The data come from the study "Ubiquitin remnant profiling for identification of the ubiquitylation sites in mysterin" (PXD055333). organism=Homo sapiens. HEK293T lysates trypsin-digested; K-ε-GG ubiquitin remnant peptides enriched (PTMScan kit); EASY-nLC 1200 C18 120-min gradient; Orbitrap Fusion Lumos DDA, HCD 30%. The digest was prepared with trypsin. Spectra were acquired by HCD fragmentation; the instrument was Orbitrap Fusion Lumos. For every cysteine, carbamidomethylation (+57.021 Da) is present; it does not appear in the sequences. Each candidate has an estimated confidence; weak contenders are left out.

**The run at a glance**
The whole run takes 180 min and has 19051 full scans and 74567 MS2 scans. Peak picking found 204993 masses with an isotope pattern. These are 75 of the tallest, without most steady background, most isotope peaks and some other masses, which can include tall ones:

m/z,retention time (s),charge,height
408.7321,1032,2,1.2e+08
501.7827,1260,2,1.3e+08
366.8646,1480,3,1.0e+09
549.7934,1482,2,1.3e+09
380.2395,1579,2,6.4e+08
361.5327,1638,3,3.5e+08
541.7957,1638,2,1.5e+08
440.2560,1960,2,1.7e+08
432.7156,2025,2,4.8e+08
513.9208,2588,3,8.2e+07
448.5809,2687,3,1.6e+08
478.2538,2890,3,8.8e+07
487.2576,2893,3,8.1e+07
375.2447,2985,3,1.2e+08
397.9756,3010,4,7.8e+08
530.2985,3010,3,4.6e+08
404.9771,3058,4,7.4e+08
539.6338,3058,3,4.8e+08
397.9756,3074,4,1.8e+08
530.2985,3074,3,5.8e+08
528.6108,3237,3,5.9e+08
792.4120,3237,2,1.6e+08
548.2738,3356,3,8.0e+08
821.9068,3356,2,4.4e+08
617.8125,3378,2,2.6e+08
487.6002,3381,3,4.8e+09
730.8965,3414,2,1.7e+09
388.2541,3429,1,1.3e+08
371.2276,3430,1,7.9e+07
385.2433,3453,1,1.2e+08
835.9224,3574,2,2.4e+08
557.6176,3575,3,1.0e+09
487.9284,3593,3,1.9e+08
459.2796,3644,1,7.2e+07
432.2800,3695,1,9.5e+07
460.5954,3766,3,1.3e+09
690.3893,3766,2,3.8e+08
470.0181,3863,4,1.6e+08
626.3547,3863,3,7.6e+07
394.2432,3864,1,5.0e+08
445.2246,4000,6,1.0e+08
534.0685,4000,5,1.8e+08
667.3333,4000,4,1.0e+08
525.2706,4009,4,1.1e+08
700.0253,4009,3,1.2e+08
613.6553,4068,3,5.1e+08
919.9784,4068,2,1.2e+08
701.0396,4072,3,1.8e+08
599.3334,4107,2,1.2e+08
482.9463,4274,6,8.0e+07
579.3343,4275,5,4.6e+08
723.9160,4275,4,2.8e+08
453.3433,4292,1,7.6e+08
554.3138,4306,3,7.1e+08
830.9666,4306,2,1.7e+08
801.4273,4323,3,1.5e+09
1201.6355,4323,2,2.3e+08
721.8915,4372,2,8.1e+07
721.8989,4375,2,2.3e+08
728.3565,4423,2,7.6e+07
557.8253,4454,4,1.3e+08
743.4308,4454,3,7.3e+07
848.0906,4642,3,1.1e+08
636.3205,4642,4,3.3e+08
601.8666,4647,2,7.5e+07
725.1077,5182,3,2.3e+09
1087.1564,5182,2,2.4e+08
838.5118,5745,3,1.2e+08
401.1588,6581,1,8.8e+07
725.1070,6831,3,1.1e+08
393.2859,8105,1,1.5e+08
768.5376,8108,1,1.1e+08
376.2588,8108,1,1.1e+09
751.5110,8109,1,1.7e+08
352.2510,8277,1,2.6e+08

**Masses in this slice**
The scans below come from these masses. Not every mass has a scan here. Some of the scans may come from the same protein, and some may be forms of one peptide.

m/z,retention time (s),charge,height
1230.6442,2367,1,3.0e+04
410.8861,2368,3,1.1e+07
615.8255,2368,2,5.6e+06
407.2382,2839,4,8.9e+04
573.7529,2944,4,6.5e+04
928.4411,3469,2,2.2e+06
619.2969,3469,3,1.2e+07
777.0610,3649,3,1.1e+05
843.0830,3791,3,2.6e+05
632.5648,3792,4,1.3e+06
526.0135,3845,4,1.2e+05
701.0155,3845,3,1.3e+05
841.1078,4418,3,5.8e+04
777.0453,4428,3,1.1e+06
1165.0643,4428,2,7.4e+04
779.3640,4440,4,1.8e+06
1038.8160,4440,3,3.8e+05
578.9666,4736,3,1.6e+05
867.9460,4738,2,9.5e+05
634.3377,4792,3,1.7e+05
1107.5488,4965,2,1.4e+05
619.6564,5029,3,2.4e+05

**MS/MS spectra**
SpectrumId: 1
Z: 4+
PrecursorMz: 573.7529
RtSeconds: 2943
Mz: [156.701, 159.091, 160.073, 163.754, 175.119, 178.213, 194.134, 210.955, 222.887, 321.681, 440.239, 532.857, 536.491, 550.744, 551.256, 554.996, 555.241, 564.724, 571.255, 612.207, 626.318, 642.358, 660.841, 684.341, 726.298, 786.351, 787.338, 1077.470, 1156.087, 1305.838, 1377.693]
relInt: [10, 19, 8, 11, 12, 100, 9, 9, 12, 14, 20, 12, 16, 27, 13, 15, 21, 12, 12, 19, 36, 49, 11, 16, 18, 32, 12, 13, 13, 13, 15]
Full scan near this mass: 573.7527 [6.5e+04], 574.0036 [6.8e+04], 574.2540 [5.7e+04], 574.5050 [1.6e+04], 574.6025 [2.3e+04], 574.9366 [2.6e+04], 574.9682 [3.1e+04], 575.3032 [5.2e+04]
Fragment assignments: y1 = 175.119, y3 = 440.239, y4 = 626.318, y5 = 786.351, y7 = 1077.470, b8++ = 550.744, W immonium = 159.091
Best hit: EK[+114.0429]VFHTEDDQYCWQHR, 0.90

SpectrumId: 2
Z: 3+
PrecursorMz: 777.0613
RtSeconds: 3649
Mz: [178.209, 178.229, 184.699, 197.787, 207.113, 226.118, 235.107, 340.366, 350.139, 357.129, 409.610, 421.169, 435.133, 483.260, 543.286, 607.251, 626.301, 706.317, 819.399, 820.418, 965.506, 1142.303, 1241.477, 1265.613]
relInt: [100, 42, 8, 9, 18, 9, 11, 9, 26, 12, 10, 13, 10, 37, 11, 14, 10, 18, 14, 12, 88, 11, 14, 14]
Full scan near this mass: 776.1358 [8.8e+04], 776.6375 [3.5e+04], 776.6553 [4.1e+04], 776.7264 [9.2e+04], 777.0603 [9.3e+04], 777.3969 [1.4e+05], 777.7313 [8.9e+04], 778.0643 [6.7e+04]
Fragment assignments: y8 = 965.506, y8++ = 483.260, b2 = 235.107, b3 = 350.139, b4 = 421.169, a2 = 207.113, internal PQDEH = 607.251, internal PQDEHV = 706.317
Best hit: AYDAVAK[+114.0429]CSLAVPQDEHVIK isolated at M+1, 0.60

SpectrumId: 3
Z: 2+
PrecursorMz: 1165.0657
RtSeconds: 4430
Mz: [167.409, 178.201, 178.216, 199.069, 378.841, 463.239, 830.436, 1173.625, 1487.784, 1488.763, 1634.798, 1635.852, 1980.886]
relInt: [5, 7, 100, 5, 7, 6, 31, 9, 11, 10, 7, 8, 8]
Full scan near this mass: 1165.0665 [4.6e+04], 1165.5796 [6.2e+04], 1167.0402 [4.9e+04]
Fragment assignments: y8 = 830.436, y10 = 1173.625, y14 = 1487.784
Best hit: NDFGNFFGSAVTK[+114.0429]PSSSVTPR, 0.60

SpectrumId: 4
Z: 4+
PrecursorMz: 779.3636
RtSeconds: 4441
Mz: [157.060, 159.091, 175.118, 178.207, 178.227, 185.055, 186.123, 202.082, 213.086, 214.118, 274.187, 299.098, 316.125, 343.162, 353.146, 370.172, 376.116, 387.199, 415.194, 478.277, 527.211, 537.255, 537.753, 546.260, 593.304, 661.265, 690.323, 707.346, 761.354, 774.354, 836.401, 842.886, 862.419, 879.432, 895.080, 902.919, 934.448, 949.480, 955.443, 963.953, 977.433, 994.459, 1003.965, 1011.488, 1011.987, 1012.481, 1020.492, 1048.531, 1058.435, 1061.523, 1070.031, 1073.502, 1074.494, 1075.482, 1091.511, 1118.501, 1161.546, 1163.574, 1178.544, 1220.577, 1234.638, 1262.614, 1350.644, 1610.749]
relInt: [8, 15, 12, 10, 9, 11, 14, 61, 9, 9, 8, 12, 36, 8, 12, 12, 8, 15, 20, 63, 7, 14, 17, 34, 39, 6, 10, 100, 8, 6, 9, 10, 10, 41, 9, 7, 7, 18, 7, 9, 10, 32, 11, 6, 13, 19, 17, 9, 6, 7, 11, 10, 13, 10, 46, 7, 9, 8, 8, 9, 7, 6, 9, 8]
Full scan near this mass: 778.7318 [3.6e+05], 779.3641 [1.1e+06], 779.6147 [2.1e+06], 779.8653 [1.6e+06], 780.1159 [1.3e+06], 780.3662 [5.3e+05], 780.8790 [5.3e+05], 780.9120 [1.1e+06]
Fragment assignments: y1 = 175.118, y2 = 274.187, y4 = 478.277, y5 = 593.304, y6 = 707.346, y8 = 879.432, y9 = 994.459, y10 = 1091.511, y10++ = 546.260, y11 = 1178.544, y15++ = 774.354, y16++ = 842.886, y17++ = 963.953, y18++ = 1020.492, y19++ = 1070.031, y21++ = 1220.577, b2 = 202.082, b3 = 316.125, b4 = 415.194, b19++ = 1118.501, y6-NH3 = 690.323, y7-NH3 = 761.354, y9-NH3 = 977.433, y10-H2O = 1073.502, y10-NH3 = 1074.494, y10-H2O++ = 537.255, y17-NH3++ = 955.443, y18-H2O++ = 1011.488, y18-NH3++ = 1011.987, y19-NH3++ = 1061.523, b2-NH3 = 185.055, b3-NH3 = 299.098, b5-NH3 = 527.211, b9-NH3 = 1058.435, b15-H2O++ = 902.919, a4 = 387.199, internal NV-CO = 186.123, internal PD = 213.086, internal NV = 214.118, internal NVE = 343.162, internal TGPN = 370.172, internal EMD = 376.116, W immonium = 159.091, y10-H2O++ 13C = 537.753, y18-NH3++ 13C = 1012.481
Best hit: SNNVEMDWVLK[+114.0429]HTGPNSPDTANDGFVR, 0.99

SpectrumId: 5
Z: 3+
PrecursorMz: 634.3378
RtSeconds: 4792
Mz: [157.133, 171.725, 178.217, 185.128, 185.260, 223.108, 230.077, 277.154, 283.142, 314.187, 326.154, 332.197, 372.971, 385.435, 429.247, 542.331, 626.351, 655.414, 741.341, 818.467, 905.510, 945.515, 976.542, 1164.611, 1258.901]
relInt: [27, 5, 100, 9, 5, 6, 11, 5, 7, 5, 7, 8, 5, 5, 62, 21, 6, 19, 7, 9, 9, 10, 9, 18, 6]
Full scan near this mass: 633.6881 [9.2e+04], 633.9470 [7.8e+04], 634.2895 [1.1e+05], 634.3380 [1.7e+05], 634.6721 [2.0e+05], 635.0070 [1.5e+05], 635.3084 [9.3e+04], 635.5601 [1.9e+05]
Fragment assignments: y4 = 429.247, y5 = 542.331, y6 = 655.414, y8 = 905.510, y9 = 976.542, y11 = 1164.611, b2 = 185.128, b3 = 332.197, b3-H2O = 314.187, a2 = 157.133, internal YL = 277.154, internal PGQ = 283.142
Best hit: ALFYK[+114.0429]GMASYLLPGQK, 0.99

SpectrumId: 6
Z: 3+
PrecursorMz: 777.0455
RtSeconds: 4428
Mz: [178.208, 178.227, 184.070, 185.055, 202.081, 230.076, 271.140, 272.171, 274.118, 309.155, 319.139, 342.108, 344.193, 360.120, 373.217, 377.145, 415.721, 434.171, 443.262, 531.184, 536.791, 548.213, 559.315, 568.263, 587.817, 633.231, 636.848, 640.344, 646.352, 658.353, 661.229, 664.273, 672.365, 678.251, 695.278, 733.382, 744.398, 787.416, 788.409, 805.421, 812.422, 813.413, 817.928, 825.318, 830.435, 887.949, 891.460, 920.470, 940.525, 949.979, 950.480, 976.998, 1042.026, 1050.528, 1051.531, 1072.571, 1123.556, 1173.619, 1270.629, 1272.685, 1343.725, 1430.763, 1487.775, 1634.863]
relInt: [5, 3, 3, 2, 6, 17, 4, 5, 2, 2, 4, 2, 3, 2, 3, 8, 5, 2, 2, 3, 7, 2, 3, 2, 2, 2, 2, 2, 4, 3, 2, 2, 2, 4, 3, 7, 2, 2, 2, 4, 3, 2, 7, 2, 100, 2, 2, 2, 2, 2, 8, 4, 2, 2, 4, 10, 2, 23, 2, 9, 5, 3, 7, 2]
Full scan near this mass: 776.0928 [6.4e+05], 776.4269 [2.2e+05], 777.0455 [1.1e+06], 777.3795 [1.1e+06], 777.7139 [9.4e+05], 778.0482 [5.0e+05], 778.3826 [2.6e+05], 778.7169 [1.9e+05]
Fragment assignments: y2 = 272.171, y3 = 373.217, y5 = 559.315, y6 = 646.352, y7 = 733.382, y8 = 830.435, y8++ = 415.721, y9 = 1072.571, y9++ = 536.791, y10 = 1173.619, y11 = 1272.685, y11++ = 636.848, y12 = 1343.725, y12++ = 672.365, y13 = 1430.763, y14 = 1487.775, y14++ = 744.398, y15 = 1634.863, y15++ = 817.928, y16++ = 891.460, y18++ = 976.998, y19++ = 1050.528, b2 = 230.076, b3 = 377.145, b4 = 434.171, b5 = 548.213, b6 = 695.278, y8-H2O = 812.422, y8-NH3 = 813.413, y19-NH3++ = 1042.026, b3-NH3 = 360.120, b5-NH3 = 531.184, b6-NH3 = 678.251, b7-NH3 = 825.318, a2 = 202.081, internal FGN = 319.139, internal TK[+114.0429] = 344.193, internal VTK[+114.0429] = 443.262
Best hit: NDFGNFFGSAVTK[+114.0429]PSSSVTPR, 0.99

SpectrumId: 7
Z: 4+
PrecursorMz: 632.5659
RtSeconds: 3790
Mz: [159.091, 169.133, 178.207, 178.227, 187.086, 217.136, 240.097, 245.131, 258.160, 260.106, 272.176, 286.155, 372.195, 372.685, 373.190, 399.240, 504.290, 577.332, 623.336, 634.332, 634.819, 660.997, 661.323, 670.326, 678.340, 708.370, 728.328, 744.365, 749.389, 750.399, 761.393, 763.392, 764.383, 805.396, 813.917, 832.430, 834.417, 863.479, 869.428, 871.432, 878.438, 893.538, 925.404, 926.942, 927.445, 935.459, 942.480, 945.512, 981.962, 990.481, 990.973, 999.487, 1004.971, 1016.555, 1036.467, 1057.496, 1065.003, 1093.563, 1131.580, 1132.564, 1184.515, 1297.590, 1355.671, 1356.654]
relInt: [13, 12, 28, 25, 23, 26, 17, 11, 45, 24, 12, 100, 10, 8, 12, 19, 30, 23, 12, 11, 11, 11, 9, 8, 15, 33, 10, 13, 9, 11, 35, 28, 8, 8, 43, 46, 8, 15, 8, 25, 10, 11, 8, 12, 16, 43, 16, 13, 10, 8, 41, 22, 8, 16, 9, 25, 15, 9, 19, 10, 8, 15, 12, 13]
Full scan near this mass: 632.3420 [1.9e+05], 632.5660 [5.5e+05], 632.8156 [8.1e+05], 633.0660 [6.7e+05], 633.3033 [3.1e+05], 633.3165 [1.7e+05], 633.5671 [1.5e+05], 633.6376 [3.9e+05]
Fragment assignments: y3 = 504.290, y5 = 761.393, y6 = 832.430, y7 = 945.512, y8 = 1016.555, y9 = 1131.580, y10++ = 634.819, y11 = 1355.671, y11++ = 678.340, y13++ = 763.392, y14++ = 813.917, y15++ = 878.438, y16++ = 935.459, y17++ = 999.487, y18++ = 1065.003, b2 = 286.155, b3 = 399.240, y5-NH3 = 744.365, y5-H2O++ = 372.195, y5-NH3++ = 372.685, y14-NH3++ = 805.396, y15-H2O++ = 869.428, y16-NH3++ = 926.942, y17-H2O++ = 990.481, y17-NH3++ = 990.973, a2 = 258.160, internal IM-CO = 217.136, internal IM = 245.131, internal MQ = 260.106, internal IMQ = 373.190, W immonium = 159.091, y16-NH3++ 13C = 927.445
Best hit: VWIMQNETGISHDAIAQESK[+114.0429]R, 0.99

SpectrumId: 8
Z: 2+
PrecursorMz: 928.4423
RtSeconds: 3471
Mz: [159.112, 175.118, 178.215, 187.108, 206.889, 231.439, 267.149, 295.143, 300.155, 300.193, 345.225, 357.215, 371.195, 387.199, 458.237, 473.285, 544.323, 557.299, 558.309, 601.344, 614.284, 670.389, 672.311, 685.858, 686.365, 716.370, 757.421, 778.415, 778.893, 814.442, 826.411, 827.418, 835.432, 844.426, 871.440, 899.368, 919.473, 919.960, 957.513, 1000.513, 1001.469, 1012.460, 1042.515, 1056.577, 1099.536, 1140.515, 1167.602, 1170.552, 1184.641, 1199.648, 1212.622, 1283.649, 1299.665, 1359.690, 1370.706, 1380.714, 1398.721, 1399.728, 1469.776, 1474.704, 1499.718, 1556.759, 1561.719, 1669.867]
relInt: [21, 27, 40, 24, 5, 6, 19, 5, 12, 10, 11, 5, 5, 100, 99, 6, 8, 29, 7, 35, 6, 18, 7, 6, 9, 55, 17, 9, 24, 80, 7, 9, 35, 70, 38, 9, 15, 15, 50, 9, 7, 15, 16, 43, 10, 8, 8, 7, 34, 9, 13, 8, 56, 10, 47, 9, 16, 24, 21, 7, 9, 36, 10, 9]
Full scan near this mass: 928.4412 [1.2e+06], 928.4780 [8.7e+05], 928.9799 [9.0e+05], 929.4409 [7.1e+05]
Fragment assignments: y1 = 175.118, y3 = 345.225, y4 = 473.285, y5 = 544.323, y6 = 601.344, y7 = 716.370, y8 = 844.426, y9 = 957.513, y10 = 1199.648, y11 = 1359.690, y12 = 1474.704, y13 = 1561.719, b2 = 295.143, b6 = 899.368, b7 = 1012.460, b8 = 1140.515, a2 = 267.149
Best hit: FFSDCK[+114.0429]IQN[+0.9840]GAQGIR, 0.85

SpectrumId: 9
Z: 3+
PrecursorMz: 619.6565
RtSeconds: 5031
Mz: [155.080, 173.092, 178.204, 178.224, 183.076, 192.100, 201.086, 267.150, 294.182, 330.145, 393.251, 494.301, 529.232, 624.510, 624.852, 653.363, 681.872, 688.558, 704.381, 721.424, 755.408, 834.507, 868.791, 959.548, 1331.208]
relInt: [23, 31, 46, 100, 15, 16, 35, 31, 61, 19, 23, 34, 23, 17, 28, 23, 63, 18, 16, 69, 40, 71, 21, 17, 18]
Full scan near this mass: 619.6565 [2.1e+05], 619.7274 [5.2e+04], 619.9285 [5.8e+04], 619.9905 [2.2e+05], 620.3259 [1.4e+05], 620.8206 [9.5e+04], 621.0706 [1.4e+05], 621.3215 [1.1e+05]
Fragment assignments: y2 = 294.182, y3 = 393.251, y4 = 494.301, y6 = 721.424, y7 = 834.507, y10++ = 624.852, y11++ = 653.363, y12++ = 681.872, y13++ = 755.408, b2 = 201.086, b2-H2O = 183.076, b3-H2O = 330.145, a2 = 173.092
Best hit: EAFFGGN[+0.9840]GK[+114.0429]INLTVFK, 0.90

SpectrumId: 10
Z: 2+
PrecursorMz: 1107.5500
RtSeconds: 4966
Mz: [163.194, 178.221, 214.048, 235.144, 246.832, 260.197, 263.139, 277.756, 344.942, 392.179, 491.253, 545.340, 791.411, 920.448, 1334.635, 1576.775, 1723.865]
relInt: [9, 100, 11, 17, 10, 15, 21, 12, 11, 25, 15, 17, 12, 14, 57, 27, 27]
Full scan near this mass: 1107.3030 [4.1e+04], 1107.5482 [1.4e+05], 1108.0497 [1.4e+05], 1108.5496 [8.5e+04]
Fragment assignments: y2 = 260.197, y4 = 545.340, y6 = 791.411, y7 = 920.448, y11 = 1334.635, y12 = 1576.775, y13 = 1723.865, b2 = 263.139, b3 = 392.179, b4 = 491.253, a2 = 235.144
Best hit: YVEVFK[+114.0429]SNNVEMDWVLK, 0.99

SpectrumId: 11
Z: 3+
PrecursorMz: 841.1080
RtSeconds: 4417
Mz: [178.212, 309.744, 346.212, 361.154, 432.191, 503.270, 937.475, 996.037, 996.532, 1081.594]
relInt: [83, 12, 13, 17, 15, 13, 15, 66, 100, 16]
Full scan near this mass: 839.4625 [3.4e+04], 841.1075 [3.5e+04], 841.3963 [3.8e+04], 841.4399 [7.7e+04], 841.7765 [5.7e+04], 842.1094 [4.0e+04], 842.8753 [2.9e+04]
Fragment assignments: y3 = 346.212, y16++ = 996.037, b3 = 361.154, b4 = 432.191, y16++ 13C = 996.532
Best hit: CSLAVPQDEHVIK[+114.0429]LTQELAQK, 0.60

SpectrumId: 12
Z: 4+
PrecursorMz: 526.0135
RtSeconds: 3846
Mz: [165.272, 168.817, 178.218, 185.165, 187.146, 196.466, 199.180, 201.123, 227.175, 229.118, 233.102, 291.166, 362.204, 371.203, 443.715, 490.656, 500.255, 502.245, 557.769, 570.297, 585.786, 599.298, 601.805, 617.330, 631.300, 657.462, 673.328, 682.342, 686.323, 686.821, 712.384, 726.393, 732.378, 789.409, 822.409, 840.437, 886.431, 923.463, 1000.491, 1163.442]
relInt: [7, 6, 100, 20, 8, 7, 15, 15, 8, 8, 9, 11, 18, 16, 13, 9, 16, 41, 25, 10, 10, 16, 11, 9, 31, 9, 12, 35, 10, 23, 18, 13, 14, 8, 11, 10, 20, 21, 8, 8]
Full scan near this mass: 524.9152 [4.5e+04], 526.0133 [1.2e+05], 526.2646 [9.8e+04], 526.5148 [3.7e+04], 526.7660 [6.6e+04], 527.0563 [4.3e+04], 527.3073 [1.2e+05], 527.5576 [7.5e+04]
Fragment assignments: y3 = 291.166, y4 = 362.204, y7 = 726.393, y8 = 886.431, y8++ = 443.715, y9++ = 500.255, y10++ = 557.769, y11++ = 631.300, b2 = 371.203, b3 = 502.245, b4 = 599.298, b5 = 712.384, b6 = 840.437, y12-H2O++ = 686.323, y12-NH3++ = 686.821, internal DL-CO = 201.123, internal DL = 229.118
Best hit: K[+114.0429]QMPLQFDLCNHIASGK, 0.99

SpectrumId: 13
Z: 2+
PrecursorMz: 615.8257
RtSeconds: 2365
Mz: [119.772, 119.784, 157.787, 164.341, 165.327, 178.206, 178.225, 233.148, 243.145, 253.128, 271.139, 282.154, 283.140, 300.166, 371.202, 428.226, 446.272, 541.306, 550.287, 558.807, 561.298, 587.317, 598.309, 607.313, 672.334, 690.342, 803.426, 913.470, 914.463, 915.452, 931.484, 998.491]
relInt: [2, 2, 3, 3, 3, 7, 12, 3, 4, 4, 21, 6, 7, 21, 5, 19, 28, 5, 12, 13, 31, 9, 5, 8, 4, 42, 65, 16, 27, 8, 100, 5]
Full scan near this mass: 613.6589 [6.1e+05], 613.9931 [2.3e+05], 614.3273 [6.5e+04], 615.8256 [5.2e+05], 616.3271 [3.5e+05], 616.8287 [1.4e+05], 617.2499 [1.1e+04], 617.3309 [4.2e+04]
Fragment assignments: y4 = 561.298, y5 = 690.342, y6 = 803.426, b3 = 428.226, b4 = 541.306, y5-H2O = 672.334, parent-NH3++ = 607.313
Best hit: K[+114.0429]ANLEREEK, 0.90

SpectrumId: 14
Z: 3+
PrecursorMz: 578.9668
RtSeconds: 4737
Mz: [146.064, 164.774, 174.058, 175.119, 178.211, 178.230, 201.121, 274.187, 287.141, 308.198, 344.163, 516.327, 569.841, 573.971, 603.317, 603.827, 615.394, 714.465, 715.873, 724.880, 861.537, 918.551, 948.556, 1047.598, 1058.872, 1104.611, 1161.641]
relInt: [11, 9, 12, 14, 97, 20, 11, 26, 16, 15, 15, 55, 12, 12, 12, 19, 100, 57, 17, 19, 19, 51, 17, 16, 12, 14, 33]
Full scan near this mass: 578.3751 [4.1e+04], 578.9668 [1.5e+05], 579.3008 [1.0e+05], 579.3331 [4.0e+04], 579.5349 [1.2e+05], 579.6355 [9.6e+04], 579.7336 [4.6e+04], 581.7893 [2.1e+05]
Fragment assignments: y1 = 175.119, y2 = 274.187, y3 = 516.327, y4 = 615.394, y4++ = 308.198, y5 = 714.465, y6 = 861.537, y7 = 918.551, y8 = 1047.598, y9 = 1104.611, y10 = 1161.641, y13++ = 724.880, b1 = 174.058, b2 = 287.141, b3 = 344.163, y13-H2O++ = 715.873, a1 = 146.064
Best hit: [+42.0106]-MLGTEGGEGFVVK[+114.0429]VR, 0.99

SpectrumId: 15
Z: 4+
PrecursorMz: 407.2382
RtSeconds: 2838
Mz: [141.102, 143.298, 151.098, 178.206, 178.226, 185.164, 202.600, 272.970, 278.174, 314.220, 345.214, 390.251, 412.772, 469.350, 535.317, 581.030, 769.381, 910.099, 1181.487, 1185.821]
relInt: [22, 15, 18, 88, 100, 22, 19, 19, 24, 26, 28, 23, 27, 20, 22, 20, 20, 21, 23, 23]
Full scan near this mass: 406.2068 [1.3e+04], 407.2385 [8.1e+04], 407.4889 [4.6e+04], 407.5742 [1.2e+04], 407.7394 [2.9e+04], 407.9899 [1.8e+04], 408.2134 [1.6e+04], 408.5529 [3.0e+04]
Fragment assignments: y3 = 345.214, y5++ = 278.174, y7++ = 412.772, y9++ = 535.317
Best hit: K[+114.0429]KWMNIRPLPTK, 0.55; or KK[+114.0429]WMNIRPLPTK, 0.35
Same sequence; the site is what is uncertain.

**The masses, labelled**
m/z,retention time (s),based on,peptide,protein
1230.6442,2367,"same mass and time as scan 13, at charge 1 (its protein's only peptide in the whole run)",K[+114.0429]ANLEREEK,SPATA17 (rests on one peptide)
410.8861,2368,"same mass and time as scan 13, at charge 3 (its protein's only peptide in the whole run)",K[+114.0429]ANLEREEK,SPATA17 (rests on one peptide)
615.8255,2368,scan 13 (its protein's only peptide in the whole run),K[+114.0429]ANLEREEK,SPATA17 (rests on one peptide)
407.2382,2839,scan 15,K[+114.0429]KWMNIRPLPTK (site uncertain),ZC3H7A
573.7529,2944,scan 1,EK[+114.0429]VFHTEDDQYCWQHR,ZC3H7A
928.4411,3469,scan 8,FFSDCK[+114.0429]IQN[+0.9840]GAQGIR,HNRNPH1
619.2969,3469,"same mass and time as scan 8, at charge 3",FFSDCK[+114.0429]IQN[+0.9840]GAQGIR,HNRNPH1
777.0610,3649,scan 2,AYDAVAK[+114.0429]CSLAVPQDEHVIK isolated at M+1 (uncertain),"ZC3H7A, if the peptide is right"
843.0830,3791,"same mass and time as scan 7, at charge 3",VWIMQNETGISHDAIAQESK[+114.0429]R,ZC3H7A
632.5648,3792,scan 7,VWIMQNETGISHDAIAQESK[+114.0429]R,ZC3H7A
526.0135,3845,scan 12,K[+114.0429]QMPLQFDLCNHIASGK,ZC3H7A
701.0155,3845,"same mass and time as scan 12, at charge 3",K[+114.0429]QMPLQFDLCNHIASGK,ZC3H7A
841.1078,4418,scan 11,CSLAVPQDEHVIK[+114.0429]LTQELAQK (uncertain),"ZC3H7A, if the peptide is right"
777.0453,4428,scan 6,NDFGNFFGSAVTK[+114.0429]PSSSVTPR,ZC3H7A
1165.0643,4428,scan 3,NDFGNFFGSAVTK[+114.0429]PSSSVTPR (uncertain),"ZC3H7A, if the peptide is right"
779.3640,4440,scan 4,SNNVEMDWVLK[+114.0429]HTGPNSPDTANDGFVR,HNRNPH1
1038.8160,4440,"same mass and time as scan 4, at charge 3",SNNVEMDWVLK[+114.0429]HTGPNSPDTANDGFVR,HNRNPH1
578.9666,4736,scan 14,[+42.0106]-MLGTEGGEGFVVK[+114.0429]VR,HNRNPH1
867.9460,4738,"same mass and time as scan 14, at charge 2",[+42.0106]-MLGTEGGEGFVVK[+114.0429]VR,HNRNPH1
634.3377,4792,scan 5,ALFYK[+114.0429]GMASYLLPGQK,FAM120B
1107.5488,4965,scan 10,YVEVFK[+114.0429]SNNVEMDWVLK,HNRNPH1
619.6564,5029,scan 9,EAFFGGN[+0.9840]GK[+114.0429]INLTVFK,ZC3H7A

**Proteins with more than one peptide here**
- Scans 1, 6, 7, 9, 12 and 15: 6 peptides of Zinc finger CCCH domain-containing protein 7A (ZC3H7A, Q8IWR0). These scans cover residues 413-433, 544-559, 660-680, 754-782 and 883-898 of its 971 residues. Scans 2, 3 and 11 may belong here too.
- Scans 4, 8, 10 and 14: 4 peptides of Heterogeneous nuclear ribonucleoprotein H (HNRNPH1, P31943). These scans cover residues 2-16, 30-44 and 82-114 of its 449 residues.